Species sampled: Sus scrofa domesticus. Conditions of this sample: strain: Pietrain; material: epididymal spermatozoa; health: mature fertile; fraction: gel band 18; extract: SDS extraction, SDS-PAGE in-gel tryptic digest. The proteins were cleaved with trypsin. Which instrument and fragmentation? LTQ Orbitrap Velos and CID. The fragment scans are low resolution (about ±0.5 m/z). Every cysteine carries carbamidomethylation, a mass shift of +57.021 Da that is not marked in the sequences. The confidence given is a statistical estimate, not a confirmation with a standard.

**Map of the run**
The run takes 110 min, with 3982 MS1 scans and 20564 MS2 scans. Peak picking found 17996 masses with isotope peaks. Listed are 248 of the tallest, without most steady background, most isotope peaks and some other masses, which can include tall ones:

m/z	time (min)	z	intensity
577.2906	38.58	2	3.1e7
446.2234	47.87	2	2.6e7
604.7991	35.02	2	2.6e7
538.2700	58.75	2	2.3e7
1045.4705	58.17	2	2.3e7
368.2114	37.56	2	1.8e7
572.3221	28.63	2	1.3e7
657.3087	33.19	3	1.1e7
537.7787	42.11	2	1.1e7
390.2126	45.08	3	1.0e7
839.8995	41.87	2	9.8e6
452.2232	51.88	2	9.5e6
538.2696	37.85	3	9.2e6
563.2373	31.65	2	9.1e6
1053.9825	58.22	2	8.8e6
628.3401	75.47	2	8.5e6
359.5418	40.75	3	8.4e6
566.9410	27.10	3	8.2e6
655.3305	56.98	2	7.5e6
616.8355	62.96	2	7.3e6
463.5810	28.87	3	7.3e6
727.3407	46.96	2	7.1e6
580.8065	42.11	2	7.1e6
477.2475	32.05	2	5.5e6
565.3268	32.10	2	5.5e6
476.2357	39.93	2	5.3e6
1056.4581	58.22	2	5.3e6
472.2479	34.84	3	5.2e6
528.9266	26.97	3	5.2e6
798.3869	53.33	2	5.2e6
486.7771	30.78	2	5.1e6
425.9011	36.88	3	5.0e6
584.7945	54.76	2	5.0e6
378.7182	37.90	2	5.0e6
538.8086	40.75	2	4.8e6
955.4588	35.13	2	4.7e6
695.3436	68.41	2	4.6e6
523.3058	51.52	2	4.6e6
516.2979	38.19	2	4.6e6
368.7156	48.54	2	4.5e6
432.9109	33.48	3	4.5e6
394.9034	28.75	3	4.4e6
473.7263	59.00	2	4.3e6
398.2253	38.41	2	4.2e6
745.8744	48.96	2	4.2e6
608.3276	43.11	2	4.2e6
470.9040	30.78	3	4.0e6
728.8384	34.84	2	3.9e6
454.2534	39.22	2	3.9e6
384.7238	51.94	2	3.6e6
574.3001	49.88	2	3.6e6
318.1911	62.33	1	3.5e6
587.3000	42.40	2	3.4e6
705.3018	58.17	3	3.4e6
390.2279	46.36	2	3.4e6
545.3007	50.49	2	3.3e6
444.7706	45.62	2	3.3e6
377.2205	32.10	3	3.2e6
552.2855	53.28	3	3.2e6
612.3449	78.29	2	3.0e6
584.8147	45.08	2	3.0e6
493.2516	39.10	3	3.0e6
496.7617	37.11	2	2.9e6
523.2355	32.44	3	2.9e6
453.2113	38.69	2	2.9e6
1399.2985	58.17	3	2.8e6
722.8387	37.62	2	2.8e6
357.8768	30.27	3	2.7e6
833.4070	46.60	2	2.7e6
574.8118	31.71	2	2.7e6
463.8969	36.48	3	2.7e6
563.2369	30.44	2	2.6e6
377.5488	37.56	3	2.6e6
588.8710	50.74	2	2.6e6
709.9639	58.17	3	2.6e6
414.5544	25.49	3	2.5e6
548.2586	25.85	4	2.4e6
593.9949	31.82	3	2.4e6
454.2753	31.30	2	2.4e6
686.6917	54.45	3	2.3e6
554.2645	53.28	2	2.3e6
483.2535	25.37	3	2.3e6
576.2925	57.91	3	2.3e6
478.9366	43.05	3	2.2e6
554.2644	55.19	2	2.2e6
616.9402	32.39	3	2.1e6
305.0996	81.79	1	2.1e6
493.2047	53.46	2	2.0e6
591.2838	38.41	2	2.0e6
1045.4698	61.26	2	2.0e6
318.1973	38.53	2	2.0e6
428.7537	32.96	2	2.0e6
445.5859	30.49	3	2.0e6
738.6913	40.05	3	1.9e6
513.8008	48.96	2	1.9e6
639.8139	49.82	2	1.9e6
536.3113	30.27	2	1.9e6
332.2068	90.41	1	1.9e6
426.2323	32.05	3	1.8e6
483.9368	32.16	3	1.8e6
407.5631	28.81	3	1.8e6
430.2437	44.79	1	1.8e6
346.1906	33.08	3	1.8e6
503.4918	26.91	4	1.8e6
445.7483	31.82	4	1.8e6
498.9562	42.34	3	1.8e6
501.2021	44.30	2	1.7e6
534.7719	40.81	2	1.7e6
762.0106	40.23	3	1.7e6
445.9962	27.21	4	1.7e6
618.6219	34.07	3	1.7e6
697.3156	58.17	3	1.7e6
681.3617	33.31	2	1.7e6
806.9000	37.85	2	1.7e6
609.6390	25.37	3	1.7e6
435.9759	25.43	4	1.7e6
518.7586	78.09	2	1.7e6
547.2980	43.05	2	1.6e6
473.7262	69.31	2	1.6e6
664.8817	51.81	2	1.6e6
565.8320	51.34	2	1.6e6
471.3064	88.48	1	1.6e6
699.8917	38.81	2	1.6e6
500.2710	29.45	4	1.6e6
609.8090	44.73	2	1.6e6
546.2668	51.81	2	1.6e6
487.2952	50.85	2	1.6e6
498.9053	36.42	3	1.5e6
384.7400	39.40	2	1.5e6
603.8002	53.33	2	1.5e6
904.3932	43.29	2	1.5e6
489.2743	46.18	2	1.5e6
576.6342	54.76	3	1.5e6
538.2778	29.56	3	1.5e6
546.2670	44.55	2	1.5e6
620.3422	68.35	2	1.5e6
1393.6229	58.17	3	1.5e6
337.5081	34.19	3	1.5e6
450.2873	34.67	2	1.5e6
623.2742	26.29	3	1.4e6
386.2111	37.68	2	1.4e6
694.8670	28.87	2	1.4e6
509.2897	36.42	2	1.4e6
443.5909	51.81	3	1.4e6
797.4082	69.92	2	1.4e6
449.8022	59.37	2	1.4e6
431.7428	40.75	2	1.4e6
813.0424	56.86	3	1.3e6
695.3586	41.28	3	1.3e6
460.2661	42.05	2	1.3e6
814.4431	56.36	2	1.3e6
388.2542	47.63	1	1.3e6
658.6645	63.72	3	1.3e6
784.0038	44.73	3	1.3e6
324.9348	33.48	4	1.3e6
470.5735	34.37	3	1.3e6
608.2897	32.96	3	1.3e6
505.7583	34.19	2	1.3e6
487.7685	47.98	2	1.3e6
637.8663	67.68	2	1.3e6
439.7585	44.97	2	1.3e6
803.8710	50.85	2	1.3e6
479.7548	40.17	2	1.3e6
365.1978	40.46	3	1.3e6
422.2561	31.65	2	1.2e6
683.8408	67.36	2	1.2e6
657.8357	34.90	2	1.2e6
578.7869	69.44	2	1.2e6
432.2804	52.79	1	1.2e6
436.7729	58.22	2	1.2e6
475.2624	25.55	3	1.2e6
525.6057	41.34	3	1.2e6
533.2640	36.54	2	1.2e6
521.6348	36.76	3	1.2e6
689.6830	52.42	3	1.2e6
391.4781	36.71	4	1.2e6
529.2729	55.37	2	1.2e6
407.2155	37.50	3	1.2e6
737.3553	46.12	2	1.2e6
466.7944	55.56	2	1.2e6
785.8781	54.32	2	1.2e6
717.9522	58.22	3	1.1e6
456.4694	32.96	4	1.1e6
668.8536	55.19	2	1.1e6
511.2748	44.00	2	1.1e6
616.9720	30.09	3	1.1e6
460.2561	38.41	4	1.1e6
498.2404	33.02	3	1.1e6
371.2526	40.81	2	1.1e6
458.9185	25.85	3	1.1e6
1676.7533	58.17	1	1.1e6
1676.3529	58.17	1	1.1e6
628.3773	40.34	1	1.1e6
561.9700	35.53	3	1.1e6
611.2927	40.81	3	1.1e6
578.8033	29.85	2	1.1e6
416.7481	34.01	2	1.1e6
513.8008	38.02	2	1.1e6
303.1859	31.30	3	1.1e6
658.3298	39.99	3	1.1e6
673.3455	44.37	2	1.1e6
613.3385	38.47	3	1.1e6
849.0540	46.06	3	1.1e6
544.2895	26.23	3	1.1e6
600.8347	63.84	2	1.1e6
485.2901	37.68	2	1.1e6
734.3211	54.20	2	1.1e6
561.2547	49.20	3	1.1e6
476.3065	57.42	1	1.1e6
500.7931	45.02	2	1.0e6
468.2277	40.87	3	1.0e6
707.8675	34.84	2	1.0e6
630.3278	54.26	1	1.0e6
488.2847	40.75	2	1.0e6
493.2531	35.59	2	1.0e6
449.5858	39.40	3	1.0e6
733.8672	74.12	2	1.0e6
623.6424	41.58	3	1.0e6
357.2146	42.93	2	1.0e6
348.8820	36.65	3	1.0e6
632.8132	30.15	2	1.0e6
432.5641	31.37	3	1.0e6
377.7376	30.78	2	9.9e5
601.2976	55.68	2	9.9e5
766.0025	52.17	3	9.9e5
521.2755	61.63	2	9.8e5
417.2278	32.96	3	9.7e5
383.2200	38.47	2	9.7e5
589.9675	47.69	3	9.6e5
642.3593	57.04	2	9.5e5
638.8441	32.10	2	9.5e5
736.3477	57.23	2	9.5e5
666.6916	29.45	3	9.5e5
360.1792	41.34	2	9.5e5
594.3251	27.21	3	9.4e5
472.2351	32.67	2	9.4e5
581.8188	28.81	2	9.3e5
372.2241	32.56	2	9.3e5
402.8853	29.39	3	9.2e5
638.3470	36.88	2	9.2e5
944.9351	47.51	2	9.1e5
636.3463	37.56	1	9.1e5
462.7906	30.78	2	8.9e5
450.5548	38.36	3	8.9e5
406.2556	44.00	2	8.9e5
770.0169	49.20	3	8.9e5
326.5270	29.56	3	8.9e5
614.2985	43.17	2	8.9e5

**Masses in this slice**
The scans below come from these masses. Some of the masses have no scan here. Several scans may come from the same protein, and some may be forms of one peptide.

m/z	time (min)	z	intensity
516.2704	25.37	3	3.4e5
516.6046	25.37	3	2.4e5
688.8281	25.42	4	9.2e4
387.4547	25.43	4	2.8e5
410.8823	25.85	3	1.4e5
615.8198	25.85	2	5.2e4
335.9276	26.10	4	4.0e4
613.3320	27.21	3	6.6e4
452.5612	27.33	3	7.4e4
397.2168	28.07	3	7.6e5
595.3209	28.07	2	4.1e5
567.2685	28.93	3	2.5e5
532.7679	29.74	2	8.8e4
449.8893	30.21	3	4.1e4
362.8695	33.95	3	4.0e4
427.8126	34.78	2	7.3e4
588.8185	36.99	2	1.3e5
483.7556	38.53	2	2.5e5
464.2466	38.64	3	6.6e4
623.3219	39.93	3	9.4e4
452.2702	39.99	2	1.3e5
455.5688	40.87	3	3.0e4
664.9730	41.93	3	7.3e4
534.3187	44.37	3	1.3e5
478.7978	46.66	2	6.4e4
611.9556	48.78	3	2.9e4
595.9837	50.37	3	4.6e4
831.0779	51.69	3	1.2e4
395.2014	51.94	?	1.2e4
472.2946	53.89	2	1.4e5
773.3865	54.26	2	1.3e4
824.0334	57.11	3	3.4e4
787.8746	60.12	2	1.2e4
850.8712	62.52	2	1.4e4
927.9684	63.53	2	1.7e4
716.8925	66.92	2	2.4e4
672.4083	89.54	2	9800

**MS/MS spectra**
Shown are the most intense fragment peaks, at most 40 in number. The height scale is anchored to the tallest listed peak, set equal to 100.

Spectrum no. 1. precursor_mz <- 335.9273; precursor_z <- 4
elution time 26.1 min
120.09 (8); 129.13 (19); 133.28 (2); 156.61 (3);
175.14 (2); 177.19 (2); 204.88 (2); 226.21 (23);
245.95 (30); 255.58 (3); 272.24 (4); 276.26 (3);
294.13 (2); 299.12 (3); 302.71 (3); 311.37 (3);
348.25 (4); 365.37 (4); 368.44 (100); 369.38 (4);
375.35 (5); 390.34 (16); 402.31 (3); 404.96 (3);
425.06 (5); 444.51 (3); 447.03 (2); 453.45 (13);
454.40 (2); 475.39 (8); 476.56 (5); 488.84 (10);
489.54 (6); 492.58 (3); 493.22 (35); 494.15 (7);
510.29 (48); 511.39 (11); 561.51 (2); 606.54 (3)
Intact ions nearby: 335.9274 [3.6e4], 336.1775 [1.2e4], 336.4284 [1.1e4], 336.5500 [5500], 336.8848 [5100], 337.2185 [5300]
Likeliest peptide: CGFAGLPKPTHR
Conf.: near certain
Ion assignments:
- 175.14: y1
- 510.29: y4
- 368.44: y6²⁺
- 245.95: y6³⁺
- 453.45: y8²⁺
- 488.84: y9²⁺
- 493.22: b5
- 120.09: immonium F
- 494.15: b5+i
- 511.39: y4+i

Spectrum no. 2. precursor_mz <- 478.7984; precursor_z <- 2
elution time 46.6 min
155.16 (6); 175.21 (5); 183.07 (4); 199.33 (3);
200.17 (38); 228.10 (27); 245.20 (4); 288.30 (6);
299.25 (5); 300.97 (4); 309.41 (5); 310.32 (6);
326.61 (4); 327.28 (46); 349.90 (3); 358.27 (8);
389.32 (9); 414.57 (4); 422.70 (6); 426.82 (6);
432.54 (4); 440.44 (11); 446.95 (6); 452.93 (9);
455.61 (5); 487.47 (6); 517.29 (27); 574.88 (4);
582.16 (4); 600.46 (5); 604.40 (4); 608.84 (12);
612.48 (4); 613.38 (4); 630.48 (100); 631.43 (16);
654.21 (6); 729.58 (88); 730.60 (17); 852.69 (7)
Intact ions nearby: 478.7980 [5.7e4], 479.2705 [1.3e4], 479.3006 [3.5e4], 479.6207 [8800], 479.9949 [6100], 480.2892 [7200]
Likeliest peptide: NLVLQTLR
Conf.: near certain
Ion assignments:
- 175.21: y1
- 288.30: y2
- 389.32: y3
- 517.29: y4
- 630.48: y5
- 729.58: y6
- 228.10: b2
- 327.28: b3
- 440.44: b4
- 612.48: y5-H2O
- 309.41: b3-H2O
- 310.32: b3-NH3
- 200.17: a2
- 299.25: a3
- 631.43: y5+i
- 730.60: y6+i

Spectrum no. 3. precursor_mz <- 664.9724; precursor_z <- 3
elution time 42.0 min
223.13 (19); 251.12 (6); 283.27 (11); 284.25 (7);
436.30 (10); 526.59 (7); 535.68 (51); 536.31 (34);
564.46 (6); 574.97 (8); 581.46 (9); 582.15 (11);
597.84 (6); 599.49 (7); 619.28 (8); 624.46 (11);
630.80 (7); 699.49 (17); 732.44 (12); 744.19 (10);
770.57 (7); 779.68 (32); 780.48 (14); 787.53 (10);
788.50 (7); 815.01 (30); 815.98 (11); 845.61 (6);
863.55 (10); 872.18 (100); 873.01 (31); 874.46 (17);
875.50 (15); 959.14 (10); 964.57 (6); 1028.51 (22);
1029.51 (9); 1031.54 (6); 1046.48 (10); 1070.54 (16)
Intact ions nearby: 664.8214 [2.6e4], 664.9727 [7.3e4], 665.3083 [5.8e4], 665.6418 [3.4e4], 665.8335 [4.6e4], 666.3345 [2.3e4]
Likeliest peptide: SYNACCSWTQHPLIQK
Conf.: very likely
Ion assignments:
- 863.55: y7
- 964.57: y8
- 619.28: y10²⁺
- 699.49: y11²⁺
- 779.68: y12²⁺
- 815.01: y13²⁺
- 872.18: y14²⁺
- 251.12: b2
- 436.30: b4
- 581.46: y5-NH3
- 845.61: y7-H2O
- 770.57: y12-H2O²⁺
- 223.13: a2

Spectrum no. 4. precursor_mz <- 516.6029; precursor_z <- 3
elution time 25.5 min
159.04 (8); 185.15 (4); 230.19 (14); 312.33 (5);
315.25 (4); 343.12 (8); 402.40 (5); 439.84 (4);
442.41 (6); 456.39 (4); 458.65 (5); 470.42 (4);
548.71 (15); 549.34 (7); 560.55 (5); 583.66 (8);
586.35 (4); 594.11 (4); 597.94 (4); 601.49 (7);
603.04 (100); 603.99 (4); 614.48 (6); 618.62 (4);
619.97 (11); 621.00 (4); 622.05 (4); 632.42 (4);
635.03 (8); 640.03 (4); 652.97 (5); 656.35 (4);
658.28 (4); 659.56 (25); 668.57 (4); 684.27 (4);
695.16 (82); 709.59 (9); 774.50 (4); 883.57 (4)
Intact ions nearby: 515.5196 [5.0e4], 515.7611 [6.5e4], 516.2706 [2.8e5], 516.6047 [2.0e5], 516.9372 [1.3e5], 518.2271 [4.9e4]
Likeliest peptide: SAALPSHPSISQHSK isolated at M+1
Conf.: very likely
Ion assignments:
- 586.35: y5
- 883.57: y8
- 442.41: y8²⁺
- 603.04: y11²⁺
- 659.56: y12²⁺
- 695.16: y13²⁺
- 159.04: b2
- 230.19: b3
- 343.12: b4

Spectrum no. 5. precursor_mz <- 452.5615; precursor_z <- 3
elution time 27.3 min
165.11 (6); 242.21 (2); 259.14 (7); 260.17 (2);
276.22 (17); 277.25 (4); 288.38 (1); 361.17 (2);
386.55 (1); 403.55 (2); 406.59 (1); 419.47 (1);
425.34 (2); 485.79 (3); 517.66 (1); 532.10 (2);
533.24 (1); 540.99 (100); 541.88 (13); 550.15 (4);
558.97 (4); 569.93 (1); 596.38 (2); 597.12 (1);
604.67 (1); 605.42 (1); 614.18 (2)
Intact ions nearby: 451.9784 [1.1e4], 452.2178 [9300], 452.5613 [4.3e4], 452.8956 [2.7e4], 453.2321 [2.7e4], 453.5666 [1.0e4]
Likeliest peptide: FQPEQATHEIR
Conf.: very likely
Ion assignments:
- 540.99: y9²⁺
- 276.22: b2
- 259.14: b2-NH3

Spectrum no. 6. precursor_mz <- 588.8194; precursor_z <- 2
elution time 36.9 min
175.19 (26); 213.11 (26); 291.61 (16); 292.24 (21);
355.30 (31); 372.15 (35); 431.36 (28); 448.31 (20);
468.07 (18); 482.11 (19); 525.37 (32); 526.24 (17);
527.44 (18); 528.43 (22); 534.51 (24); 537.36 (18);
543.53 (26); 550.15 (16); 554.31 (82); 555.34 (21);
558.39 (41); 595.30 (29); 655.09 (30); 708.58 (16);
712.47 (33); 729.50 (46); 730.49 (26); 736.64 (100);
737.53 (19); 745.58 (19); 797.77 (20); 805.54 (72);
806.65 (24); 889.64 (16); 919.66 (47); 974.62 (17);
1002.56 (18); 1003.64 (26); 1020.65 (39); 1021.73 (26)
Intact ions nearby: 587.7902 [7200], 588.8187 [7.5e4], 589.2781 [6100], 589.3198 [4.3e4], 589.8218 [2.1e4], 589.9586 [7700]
Likeliest peptide: RTNPIFCIR
Conf.: near certain
Ion assignments:
- 175.19: y1
- 448.31: y3
- 595.30: y4
- 708.58: y5
- 805.54: y6
- 919.66: y7
- 1020.65: y8
- 372.15: b3
- 729.50: b6
- 889.64: b7
- 1002.56: b8
- 431.36: y3-NH3
- 1003.64: y8-NH3
- 712.47: b6-NH3
- 974.62: a8
- 730.49: b6+i
- 806.65: y6+i
- 1021.73: y8+i

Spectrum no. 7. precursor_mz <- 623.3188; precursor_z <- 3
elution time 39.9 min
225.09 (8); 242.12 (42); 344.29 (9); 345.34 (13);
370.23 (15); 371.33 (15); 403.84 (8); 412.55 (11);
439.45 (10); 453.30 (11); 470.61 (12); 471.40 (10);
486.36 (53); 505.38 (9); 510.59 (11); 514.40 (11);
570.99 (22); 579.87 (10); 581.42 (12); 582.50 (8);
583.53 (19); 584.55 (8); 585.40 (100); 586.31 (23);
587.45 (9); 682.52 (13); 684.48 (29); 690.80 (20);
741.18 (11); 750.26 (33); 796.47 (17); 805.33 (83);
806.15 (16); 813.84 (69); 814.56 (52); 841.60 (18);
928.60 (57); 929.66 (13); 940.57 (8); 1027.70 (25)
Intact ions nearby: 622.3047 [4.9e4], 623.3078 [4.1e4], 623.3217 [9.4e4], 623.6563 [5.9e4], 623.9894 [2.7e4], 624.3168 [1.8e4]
Likeliest peptide: unassigned

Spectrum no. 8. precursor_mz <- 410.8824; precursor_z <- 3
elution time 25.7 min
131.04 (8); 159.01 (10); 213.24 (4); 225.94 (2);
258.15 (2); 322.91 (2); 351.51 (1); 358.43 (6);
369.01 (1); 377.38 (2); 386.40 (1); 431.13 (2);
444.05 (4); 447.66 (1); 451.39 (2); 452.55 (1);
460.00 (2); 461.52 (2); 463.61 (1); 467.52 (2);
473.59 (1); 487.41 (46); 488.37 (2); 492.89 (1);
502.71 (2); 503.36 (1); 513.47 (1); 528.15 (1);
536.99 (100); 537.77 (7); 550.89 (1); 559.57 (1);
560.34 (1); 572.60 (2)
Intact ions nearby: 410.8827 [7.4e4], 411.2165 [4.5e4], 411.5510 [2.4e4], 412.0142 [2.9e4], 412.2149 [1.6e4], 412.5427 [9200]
Likeliest peptide: SAVSDEEPKLR
Conf.: near certain
Ion assignments:
- 444.05: y7²⁺
- 487.41: y8²⁺
- 536.99: y9²⁺
- 358.43: y9³⁺
- 159.01: b2
- 258.15: b3
- 460.00: b5
- 131.04: a2

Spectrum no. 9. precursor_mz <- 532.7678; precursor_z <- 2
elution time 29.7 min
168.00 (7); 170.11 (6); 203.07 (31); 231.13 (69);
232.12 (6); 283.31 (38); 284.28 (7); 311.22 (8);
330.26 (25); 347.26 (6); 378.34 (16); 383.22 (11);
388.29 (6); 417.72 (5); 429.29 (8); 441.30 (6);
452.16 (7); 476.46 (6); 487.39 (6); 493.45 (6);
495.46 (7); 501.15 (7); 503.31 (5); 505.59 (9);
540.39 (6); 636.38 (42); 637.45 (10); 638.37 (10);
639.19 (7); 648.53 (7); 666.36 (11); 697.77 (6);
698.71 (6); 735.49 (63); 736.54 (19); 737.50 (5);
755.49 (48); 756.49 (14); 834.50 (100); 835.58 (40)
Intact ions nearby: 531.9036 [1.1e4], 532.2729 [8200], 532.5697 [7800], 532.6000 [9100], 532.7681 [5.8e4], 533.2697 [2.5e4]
Likeliest peptide: TEVVCESLK
Conf.: near certain
Ion assignments:
- 347.26: y3
- 476.46: y4
- 636.38: y5
- 735.49: y6
- 834.50: y7
- 417.72: y7²⁺
- 231.13: b2
- 330.26: b3
- 429.29: b4
- 203.07: a2
- 637.45: y5+i
- 736.54: y6+i
- 835.58: y7+i

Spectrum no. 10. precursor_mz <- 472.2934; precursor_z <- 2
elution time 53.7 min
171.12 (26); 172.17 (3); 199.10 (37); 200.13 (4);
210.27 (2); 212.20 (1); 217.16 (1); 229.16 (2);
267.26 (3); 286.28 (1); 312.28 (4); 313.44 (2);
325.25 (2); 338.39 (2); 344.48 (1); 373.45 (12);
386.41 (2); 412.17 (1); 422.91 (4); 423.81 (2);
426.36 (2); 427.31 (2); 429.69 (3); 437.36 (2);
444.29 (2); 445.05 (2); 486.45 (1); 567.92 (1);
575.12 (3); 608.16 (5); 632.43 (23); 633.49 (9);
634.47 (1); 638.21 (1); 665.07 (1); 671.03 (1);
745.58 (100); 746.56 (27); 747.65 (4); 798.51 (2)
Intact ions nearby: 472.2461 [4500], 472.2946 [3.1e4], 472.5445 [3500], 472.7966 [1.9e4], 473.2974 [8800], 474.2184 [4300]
Likeliest peptide: VVLGDLSIK
Conf.: very likely
Ion assignments:
- 632.43: y6
- 745.58: y7
- 373.45: y7²⁺
- 422.91: y8²⁺
- 199.10: b2
- 312.28: b3
- 171.12: a2
- 633.49: y6+i
- 746.56: y7+i

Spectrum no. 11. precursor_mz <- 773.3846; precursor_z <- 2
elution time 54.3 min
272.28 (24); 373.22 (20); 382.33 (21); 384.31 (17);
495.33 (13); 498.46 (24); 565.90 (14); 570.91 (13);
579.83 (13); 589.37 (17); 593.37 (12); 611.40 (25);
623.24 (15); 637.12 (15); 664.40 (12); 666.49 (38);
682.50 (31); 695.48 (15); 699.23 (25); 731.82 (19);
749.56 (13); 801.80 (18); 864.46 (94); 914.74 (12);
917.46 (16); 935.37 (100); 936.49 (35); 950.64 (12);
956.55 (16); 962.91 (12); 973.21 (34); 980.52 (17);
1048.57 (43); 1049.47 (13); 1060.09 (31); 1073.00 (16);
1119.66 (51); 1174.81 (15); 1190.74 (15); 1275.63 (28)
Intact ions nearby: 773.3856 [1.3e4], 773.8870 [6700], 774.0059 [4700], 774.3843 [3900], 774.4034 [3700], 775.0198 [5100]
Likeliest peptide: GAVQAALADDFNTPR
Conf.: near certain
Ion assignments:
- 272.28: y2
- 373.22: y3
- 749.56: y6
- 864.46: y7
- 935.37: y8
- 1048.57: y9
- 1119.66: y10
- 1190.74: y11
- 498.46: b6
- 611.40: b7
- 682.50: b8
- 917.46: y8-H2O
- 593.37: b7-H2O
- 664.40: b8-H2O
- 936.49: y8+i
- 1049.47: y9+i

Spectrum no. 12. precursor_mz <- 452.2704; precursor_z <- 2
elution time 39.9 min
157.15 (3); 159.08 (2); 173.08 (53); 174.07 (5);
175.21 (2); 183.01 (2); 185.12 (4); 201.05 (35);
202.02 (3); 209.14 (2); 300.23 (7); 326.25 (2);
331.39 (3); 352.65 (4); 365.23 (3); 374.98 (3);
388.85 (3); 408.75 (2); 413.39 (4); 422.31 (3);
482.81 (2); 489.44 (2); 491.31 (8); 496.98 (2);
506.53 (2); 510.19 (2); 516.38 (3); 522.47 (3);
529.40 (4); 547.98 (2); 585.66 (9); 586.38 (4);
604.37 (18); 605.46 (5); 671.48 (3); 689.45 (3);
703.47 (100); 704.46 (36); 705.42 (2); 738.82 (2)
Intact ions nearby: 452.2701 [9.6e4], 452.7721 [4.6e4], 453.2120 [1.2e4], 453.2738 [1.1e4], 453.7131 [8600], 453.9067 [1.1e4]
Likeliest peptide: TVVLCALK
Conf.: near certain
Ion assignments:
- 331.39: y3
- 491.31: y4
- 604.37: y5
- 703.47: y6
- 201.05: b2
- 300.23: b3
- 413.39: b4
- 586.38: y5-H2O
- 173.08: a2
- 605.46: y5+i
- 704.46: y6+i

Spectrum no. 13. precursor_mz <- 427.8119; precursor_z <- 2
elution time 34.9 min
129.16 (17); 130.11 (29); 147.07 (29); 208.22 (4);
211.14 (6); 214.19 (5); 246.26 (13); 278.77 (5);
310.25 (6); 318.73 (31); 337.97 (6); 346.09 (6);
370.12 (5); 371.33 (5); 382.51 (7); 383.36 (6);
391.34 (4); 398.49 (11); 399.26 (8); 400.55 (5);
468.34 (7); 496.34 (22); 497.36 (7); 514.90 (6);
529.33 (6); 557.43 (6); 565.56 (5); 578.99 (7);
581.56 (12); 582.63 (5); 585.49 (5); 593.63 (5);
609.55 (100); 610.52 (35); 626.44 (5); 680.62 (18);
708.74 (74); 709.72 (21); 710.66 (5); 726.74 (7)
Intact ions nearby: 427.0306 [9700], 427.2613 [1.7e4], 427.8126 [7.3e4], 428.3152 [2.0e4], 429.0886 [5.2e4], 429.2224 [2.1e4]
Likeliest peptide: LLRLLVK
Conf.: toss-up
Competing matches: RIILLVK - long shot
Ion assignments for the first candidate:
- 147.07: y1
- 246.26: y2
- 496.34: b4
- 609.55: b5
- 708.74: b6
- 129.16: y1-H2O
- 130.11: y1-NH3
- 581.56: a5
- 680.62: a6
- 497.36: b4+i
- 610.52: b5+i
- 709.72: b6+i

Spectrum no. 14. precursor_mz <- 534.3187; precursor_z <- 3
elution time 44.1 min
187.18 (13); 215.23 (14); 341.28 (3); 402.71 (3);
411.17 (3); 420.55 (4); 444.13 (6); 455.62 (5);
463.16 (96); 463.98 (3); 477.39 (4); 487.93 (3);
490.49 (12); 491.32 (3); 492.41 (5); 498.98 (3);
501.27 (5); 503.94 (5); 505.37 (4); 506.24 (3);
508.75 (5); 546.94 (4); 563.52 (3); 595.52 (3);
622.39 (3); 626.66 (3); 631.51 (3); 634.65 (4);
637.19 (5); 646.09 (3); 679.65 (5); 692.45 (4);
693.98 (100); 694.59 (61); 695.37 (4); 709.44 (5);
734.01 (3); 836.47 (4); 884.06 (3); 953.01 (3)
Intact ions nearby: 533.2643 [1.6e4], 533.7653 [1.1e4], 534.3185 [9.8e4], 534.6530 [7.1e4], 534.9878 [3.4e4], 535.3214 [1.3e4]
Likeliest peptide: unassigned

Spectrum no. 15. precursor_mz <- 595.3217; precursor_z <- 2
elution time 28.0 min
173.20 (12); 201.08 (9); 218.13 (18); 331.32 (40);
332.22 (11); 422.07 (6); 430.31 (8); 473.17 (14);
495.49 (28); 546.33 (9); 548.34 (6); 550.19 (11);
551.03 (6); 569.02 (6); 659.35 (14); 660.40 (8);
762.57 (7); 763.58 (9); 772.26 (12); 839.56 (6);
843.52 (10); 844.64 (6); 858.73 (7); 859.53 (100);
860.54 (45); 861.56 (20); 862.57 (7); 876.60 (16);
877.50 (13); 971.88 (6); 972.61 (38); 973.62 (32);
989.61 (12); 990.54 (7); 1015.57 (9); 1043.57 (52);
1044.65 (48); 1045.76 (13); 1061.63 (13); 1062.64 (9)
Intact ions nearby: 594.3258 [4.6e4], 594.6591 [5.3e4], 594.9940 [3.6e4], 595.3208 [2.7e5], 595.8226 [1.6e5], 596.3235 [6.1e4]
Likeliest peptide: SLINRCDLAK
Conf.: near certain
Ion assignments:
- 218.13: y2
- 331.32: y3
- 762.57: y6
- 876.60: y7
- 989.61: y8
- 495.49: y8²⁺
- 201.08: b2
- 859.53: b7
- 972.61: b8
- 1043.57: b9
- 173.20: a2
- 1015.57: a9
- 860.54: b7+i
- 990.54: y8+i

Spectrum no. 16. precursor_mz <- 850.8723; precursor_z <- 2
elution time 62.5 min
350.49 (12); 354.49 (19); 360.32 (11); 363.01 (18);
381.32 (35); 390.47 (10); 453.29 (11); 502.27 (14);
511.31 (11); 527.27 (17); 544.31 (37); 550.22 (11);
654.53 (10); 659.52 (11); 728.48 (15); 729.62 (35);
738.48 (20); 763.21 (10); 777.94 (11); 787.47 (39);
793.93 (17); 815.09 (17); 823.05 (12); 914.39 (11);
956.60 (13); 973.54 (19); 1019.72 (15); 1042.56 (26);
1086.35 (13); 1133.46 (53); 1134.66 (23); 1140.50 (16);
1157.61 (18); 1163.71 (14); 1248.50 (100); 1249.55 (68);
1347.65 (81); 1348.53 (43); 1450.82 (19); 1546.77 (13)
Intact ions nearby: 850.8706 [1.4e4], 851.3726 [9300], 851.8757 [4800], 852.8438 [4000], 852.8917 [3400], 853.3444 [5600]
Likeliest peptide: GPAQVDCWNEYFSK
Conf.: near certain
Ion assignments:
- 381.32: y3
- 544.31: y4
- 787.47: y6
- 973.54: y7
- 1133.46: y8
- 1248.50: y9
- 1347.65: y10
- 738.48: y11²⁺
- 1546.77: y12
- 354.49: b4
- 453.29: b5
- 728.48: b7
- 914.39: b8
- 1157.61: b10
- 527.27: y4-NH3
- 956.60: y7-NH3
- 729.62: y11-H2O²⁺
- 550.22: b6-H2O
- 1140.50: b10-NH3
- 1134.66: y8+i
- 1249.55: y9+i
- 1348.53: y10+i

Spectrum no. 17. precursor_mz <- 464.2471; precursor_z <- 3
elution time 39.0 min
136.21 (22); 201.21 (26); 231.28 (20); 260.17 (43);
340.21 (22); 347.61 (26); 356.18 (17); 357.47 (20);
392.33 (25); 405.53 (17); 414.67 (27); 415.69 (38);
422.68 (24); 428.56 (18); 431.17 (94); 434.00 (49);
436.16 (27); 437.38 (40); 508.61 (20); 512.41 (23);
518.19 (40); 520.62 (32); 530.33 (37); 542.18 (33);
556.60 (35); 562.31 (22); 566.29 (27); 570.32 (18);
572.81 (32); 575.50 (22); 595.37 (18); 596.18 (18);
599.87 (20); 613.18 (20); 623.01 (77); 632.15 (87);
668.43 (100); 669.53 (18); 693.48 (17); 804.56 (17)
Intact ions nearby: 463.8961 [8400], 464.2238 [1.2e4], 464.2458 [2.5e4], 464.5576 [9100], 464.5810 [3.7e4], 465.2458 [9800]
Likeliest peptide: KLDFGHYVFHK
Conf.: near certain
Ion assignments:
- 530.33: y4
- 693.48: y5
- 347.61: y5²⁺
- 518.19: y8²⁺
- 575.50: y9²⁺
- 632.15: y10²⁺
- 623.01: b10²⁺
- 566.29: y9-H2O²⁺
- 340.21: b3-NH3
- 415.69: y6²⁺ or b10³⁺
- 431.17: y3 or b7²⁺
- 136.21: immonium Y

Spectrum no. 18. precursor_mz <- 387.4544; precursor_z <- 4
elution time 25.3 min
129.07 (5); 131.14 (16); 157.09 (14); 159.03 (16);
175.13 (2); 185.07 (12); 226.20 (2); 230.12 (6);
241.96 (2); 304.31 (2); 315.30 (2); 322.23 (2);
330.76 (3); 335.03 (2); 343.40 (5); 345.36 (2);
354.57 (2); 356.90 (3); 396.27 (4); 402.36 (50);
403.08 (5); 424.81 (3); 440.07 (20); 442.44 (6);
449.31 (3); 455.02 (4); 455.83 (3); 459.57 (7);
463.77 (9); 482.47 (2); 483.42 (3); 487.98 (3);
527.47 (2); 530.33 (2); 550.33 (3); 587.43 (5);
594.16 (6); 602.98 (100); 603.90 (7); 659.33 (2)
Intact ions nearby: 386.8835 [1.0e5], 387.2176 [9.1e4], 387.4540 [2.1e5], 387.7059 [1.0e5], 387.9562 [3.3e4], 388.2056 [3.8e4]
Likeliest peptide: SAALPSHPSISQHSK
Conf.: near certain
Ion assignments:
- 442.44: y8²⁺
- 602.98: y11²⁺
- 402.36: y11³⁺
- 659.33: y12²⁺
- 463.77: y13³⁺
- 159.03: b2
- 230.12: b3
- 424.81: b9²⁺
- 129.07: y1-H2O
- 131.14: a2
- 440.07: b5 or y12³⁺

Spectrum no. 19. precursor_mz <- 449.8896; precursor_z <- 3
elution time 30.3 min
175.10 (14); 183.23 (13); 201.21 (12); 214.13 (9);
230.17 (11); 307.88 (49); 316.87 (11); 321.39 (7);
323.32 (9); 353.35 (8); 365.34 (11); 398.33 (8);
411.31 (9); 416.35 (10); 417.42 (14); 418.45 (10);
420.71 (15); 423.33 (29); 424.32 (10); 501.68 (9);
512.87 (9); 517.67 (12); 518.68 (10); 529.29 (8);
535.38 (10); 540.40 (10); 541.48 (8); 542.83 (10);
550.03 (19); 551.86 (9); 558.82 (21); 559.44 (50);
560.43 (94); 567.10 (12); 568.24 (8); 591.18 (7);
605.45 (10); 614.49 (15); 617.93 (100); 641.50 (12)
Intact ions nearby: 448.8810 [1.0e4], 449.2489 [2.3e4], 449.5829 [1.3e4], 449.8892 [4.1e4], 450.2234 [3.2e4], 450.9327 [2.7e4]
Likeliest peptide: IDDFQDPDVKR
Conf.: near certain
Ion assignments:
- 175.10: y1
- 614.49: y5
- 307.88: y5²⁺
- 365.34: y6²⁺
- 560.43: y9²⁺
- 617.93: y10²⁺
- 416.35: b7²⁺
- 201.21: a2

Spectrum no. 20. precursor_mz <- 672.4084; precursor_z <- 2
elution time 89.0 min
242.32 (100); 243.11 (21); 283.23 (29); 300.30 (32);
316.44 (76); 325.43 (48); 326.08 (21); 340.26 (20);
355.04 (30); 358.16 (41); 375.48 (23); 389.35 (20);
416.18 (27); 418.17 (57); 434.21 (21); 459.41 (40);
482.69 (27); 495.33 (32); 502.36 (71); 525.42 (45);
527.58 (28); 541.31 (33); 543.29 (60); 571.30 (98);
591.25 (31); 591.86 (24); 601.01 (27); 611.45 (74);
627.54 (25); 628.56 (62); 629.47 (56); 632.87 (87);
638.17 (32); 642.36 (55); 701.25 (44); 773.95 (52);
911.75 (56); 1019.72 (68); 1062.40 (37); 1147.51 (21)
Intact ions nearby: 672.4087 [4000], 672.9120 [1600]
Likeliest peptide: no confident match

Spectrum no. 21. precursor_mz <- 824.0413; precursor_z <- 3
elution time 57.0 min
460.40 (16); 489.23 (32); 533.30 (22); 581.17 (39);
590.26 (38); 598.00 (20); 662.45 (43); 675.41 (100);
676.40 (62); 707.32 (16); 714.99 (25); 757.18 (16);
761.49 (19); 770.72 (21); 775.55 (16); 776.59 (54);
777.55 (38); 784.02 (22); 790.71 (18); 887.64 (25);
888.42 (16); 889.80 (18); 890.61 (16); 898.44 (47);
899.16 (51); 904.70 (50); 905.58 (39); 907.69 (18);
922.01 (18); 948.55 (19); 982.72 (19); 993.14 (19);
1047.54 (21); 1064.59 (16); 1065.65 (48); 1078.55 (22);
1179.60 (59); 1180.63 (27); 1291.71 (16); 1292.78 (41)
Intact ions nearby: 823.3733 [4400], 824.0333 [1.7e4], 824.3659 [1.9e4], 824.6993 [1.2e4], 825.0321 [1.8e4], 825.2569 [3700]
Likeliest peptide: not identified

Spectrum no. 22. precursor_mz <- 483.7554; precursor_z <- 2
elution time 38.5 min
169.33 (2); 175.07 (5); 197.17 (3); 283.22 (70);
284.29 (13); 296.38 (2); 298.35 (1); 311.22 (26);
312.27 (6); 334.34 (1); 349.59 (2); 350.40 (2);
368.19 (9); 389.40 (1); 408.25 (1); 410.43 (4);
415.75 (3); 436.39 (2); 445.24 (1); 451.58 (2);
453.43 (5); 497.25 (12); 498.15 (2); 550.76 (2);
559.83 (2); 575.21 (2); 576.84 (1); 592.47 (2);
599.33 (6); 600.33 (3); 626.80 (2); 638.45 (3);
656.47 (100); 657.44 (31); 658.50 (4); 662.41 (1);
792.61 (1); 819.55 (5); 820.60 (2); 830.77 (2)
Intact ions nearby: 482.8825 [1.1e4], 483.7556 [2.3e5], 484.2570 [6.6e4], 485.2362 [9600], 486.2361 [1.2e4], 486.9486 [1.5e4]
Likeliest peptide: FYGEPVVR
Conf.: near certain
Ion assignments:
- 175.07: y1
- 599.33: y5
- 656.47: y6
- 819.55: y7
- 410.43: y7²⁺
- 311.22: b2
- 368.19: b3
- 497.25: b4
- 453.43: y4-NH3
- 638.45: y6-H2O
- 283.22: a2
- 498.15: b4+i
- 657.44: y6+i
- 820.60: y7+i

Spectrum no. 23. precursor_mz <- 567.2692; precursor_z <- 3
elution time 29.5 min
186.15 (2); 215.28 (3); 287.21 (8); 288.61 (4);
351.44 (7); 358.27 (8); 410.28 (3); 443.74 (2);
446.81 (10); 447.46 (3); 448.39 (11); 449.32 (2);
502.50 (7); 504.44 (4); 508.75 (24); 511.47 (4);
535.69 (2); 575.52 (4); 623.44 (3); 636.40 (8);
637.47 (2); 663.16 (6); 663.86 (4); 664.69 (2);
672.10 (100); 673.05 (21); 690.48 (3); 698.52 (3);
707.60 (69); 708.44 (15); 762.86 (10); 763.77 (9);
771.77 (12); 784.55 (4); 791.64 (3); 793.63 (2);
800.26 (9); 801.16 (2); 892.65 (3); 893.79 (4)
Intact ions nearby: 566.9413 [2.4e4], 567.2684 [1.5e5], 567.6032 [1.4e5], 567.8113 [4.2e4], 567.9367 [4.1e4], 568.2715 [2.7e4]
Likeliest peptide: TGQAPGFSYTDANKN[Deamidated]K
Conf.: toss-up
Competing matches: TGQAPGFSYTDAN[Deamidated]KNK - toss-up
Ion assignments for the first candidate:
- 504.44: y4
- 575.52: y5
- 690.48: y6
- 623.44: y11²⁺
- 672.10: y12²⁺
- 448.39: y12³⁺
- 707.60: y13²⁺
- 771.77: y14²⁺
- 800.26: y15²⁺
- 287.21: b3
- 358.27: b4
- 508.75: y14-H2O³⁺
- 762.86: y14-H2O²⁺ or y14-NH3²⁺

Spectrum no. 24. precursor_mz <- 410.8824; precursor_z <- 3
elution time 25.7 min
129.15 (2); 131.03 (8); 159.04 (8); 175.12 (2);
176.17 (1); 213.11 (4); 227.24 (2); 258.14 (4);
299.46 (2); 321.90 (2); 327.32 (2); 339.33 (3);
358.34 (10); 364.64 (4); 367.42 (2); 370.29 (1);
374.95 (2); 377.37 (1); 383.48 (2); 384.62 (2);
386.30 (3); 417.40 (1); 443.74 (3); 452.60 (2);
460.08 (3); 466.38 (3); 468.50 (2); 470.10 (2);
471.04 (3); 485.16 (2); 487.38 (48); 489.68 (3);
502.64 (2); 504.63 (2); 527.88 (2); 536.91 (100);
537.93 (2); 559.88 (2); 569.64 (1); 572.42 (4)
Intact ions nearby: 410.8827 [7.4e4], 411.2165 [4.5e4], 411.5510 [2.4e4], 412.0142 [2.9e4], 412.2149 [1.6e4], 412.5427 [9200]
The same precursor as scan 8 and at about the same time. Recurring here: that scan's b2, b3, b5, y7²⁺, y8²⁺, y9²⁺ and y9³⁺.
Likeliest peptide: SAVSDEEPKLR
Conf.: near certain
Ion assignments:
- 175.12: y1
- 386.30: y6²⁺
- 443.74: y7²⁺
- 487.38: y8²⁺
- 536.91: y9²⁺
- 358.34: y9³⁺
- 572.42: y10²⁺
- 159.04: b2
- 258.14: b3
- 460.08: b5
- 131.03: a2

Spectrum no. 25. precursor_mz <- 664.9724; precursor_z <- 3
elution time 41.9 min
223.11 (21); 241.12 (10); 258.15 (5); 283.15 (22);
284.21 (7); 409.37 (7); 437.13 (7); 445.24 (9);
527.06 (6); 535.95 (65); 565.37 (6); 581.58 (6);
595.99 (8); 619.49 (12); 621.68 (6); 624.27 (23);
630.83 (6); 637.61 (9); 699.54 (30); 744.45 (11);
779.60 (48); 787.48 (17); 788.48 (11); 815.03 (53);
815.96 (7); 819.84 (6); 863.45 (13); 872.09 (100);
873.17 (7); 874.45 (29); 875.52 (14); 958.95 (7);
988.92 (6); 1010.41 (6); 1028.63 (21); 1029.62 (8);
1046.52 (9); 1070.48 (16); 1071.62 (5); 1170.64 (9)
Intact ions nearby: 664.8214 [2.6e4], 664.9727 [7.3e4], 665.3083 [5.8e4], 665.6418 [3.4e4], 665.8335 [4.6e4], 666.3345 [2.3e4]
The same precursor as scan 3 and at about the same time. Shared peaks include that scan's y7, y10²⁺, y11²⁺, y12²⁺, y13²⁺ and y14²⁺.
Likeliest peptide: SYNACCSWTQHPLIQK
Conf.: very likely
Ion assignments:
- 863.45: y7
- 619.49: y10²⁺
- 699.54: y11²⁺
- 779.60: y12²⁺
- 815.03: y13²⁺
- 872.09: y14²⁺
- 595.99: b5
- 258.15: y2-NH3
- 223.11: a2

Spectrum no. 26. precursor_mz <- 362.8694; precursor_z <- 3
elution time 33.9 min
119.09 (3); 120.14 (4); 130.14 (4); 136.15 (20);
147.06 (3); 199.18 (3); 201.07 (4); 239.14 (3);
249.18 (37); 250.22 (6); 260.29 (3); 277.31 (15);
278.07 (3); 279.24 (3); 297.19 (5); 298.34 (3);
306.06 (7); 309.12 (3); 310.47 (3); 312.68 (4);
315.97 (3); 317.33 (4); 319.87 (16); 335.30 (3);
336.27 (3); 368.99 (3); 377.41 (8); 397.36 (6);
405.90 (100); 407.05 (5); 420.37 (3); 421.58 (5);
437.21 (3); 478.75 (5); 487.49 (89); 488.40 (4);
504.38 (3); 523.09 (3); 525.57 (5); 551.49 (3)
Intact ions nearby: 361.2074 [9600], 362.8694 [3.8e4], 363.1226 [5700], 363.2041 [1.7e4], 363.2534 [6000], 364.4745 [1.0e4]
Likeliest peptide: LYGDLQHLK
Conf.: near certain
Ion assignments:
- 260.29: y2
- 397.36: y3
- 525.57: y4
- 319.87: y5²⁺
- 377.41: y6²⁺
- 405.90: y7²⁺
- 487.49: y8²⁺
- 277.31: b2
- 249.18: a2
- 136.15: immonium Y

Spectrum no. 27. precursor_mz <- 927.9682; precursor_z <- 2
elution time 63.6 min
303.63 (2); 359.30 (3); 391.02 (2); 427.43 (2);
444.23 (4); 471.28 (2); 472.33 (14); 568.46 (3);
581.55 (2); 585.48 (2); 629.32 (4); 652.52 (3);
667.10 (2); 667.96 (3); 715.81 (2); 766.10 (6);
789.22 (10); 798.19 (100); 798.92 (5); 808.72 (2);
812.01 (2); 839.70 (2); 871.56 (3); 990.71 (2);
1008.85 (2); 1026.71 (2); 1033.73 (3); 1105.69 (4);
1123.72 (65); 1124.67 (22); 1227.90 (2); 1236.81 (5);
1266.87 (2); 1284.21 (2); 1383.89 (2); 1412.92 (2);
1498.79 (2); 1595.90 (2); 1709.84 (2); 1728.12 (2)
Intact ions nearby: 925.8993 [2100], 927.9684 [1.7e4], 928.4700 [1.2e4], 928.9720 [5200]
Likeliest peptide: LFPNM[Oxidation]LPSTFETQSVK
Conf.: very likely
Ion assignments:
- 1026.71: y9
- 1123.72: y10
- 1236.81: y11
- 798.19: y14²⁺
- 871.56: y15²⁺
- 472.33: b4
- 1105.69: y10-H2O
- 789.22: y14-H2O²⁺
- 1124.67: y10+i

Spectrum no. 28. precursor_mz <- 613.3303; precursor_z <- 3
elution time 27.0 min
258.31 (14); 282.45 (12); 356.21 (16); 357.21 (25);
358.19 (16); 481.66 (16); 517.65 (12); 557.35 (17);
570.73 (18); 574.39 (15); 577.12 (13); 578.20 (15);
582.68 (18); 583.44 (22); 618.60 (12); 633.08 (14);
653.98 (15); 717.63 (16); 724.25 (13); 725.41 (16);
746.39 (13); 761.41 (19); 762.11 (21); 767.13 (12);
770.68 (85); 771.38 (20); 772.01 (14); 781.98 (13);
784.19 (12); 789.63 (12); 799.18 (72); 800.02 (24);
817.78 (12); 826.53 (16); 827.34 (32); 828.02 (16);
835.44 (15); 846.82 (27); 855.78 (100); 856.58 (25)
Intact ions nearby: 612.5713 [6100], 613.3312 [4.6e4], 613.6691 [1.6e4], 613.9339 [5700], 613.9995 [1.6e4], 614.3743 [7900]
Likeliest peptide: unassigned

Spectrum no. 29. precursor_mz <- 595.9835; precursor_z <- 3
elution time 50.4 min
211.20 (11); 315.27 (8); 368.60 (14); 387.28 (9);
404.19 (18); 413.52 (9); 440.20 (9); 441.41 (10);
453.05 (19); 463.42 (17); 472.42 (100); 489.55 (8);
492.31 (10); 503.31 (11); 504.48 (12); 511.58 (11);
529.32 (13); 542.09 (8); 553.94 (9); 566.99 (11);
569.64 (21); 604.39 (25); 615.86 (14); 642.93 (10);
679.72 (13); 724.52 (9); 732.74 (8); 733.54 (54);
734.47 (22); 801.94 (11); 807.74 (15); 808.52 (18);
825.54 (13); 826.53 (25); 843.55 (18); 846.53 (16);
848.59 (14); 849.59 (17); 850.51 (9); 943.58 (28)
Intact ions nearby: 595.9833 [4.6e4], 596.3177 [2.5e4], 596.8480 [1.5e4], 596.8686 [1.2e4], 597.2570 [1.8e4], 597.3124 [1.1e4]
Likeliest peptide: QWKIEGTPLETVQEK
Conf.: near certain
Ion assignments:
- 404.19: y3
- 503.31: y4
- 604.39: y5
- 733.54: y6
- 846.53: y7
- 943.58: y8
- 472.42: y8²⁺
- 615.86: y11²⁺
- 315.27: b2
- 843.55: b7
- 387.28: y3-NH3
- 463.42: y8-H2O²⁺
- 724.52: b6-H2O
- 825.54: b7-H2O
- 413.52: b7-H2O²⁺
- 734.47: y6+i

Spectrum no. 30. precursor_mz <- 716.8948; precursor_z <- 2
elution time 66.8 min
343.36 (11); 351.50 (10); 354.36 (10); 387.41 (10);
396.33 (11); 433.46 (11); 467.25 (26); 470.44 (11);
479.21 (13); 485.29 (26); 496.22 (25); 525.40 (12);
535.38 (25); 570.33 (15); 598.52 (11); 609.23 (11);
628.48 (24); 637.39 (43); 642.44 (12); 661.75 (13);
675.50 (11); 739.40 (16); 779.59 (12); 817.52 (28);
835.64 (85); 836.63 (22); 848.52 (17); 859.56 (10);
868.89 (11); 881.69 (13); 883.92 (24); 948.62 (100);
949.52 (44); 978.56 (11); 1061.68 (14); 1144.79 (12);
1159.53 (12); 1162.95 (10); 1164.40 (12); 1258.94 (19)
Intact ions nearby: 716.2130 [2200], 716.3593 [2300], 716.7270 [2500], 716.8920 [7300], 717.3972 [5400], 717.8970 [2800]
Likeliest peptide: AAQTLLW[Dioxidation]TELVR
Conf.: very likely
Ion assignments:
- 387.41: y3
- 835.64: y6
- 948.62: y7
- 1061.68: y8
- 1162.95: y9
- 485.29: b5
- 598.52: b6
- 1159.53: b10
- 1258.94: b11
- 817.52: y6-H2O
- 1144.79: y9-H2O
- 354.36: b4-H2O
- 467.25: b5-H2O
- 836.63: y6+i
- 949.52: y7+i

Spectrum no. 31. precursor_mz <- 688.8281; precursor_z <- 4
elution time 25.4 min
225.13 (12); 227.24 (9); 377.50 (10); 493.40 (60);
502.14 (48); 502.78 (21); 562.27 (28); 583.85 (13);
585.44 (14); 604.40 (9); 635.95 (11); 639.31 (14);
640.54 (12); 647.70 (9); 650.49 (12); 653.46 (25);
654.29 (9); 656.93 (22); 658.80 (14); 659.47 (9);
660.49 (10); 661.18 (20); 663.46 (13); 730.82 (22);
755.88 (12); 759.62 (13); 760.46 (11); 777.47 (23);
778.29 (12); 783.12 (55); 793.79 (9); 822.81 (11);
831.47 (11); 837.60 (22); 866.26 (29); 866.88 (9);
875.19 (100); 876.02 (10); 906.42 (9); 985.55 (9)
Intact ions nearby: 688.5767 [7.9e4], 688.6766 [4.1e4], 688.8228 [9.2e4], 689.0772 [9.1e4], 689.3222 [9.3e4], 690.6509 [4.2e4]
Likeliest peptide: SHPEPTKEHYITGSPSPENTSSSGPK isolated at M+1
Conf.: very likely
Ion assignments:
- 562.27: y6
- 663.46: y7
- 502.14: y10²⁺
- 225.13: b2
- 660.49: b11²⁺
- 493.40: b13³⁺
- 783.12: b14²⁺
- 831.47: b15²⁺
- 875.19: b16²⁺
- 227.24: y2-NH3
- 985.55: y10-H2O
- 777.47: y8 or b7
- 906.42: y9 or b8

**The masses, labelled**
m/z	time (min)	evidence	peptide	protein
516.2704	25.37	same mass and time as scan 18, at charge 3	SAALPSHPSISQHSK	Alpha-ketoglutarate dehydrogenase subunit 4 (A0A8D0NVV3)
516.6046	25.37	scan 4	SAALPSHPSISQHSK isolated at M+1	Alpha-ketoglutarate dehydrogenase subunit 4 (A0A8D0NVV3)
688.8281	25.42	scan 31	SHPEPTKEHYITGSPSPENTSSSGPK isolated at M+1	PKM
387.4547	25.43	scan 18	SAALPSHPSISQHSK	Alpha-ketoglutarate dehydrogenase subunit 4 (A0A8D0NVV3)
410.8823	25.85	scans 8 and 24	SAVSDEEPKLR	MROH2B
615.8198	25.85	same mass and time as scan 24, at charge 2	SAVSDEEPKLR	MROH2B
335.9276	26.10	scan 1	CGFAGLPKPTHR	ACTL7A
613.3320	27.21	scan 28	unknown	-
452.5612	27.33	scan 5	FQPEQATHEIR	TSSK4
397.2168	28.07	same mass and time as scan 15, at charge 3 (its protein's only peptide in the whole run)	SLINRCDLAK	LYZL6 (rests on one peptide)
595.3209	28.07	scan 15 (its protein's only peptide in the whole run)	SLINRCDLAK	LYZL6 (rests on one peptide)
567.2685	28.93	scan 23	TGQAPGFSYTDANKN[Deamidated]K (site uncertain)	CYCS
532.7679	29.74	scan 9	TEVVCESLK	MROH2B
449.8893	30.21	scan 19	IDDFQDPDVKR	Angiotensin-converting enzyme (A0A8D0VCG8)
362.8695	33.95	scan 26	LYGDLQHLK	SDHA
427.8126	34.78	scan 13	LLRLLVK (only a guess)	-
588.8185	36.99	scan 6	RTNPIFCIR	Lactotransferrin (A0A8D1HC73)
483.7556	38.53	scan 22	FYGEPVVR	SCCPDH
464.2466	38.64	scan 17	KLDFGHYVFHK	CFAP97 domain containing 1 (A0A8D1CGG7)
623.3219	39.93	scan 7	unknown	-
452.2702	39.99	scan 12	TVVLCALK	CAPZA3
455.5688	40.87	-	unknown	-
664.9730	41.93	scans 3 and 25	SYNACCSWTQHPLIQK	Transmembrane protein 134 (A0A8D1YYC9)
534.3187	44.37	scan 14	unknown	-
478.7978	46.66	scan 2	NLVLQTLR	TSSK4
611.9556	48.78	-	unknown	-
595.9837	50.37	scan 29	QWKIEGTPLETVQEK	NDUFB3
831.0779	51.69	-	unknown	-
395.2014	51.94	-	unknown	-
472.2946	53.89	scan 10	VVLGDLSIK	MROH2B
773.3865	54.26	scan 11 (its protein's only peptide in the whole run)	GAVQAALADDFNTPR	CARS2 (rests on one peptide)
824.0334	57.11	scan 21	unknown	-
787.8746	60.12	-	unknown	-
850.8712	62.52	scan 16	GPAQVDCWNEYFSK	CFAP97 domain containing 1 (A0A8D1CGG7)
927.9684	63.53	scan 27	LFPNM[Oxidation]LPSTFETQSVK	Mitochondrial proton/calcium exchanger protein (A0A4X1T0Y5)
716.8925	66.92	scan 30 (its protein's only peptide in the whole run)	AAQTLLW[Dioxidation]TELVR	NDUFS8 (rests on one peptide)
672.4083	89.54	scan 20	unknown	-

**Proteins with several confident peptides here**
- Scans 2 and 5: 2 peptides of Testis-specific serine/threonine-protein kinase 4 (TSSK4, A0A287AY08). These scans cover residues 275-282 and 302-312 of its 334 residues.
- Scans 8, 9, 10 and 24: 3 peptides of Maestro heat like repeat family member 2B (MROH2B, A0A4X1T1L3). These scans cover residues 339-349, 361-369 and 1359-1367 of its 1586 residues.
- Scans 16 and 17: 2 peptides of CFAP97 domain containing 1 (A0A8D1CGG7). These scans cover residues 26-36 and 91-104 of its 164 residues.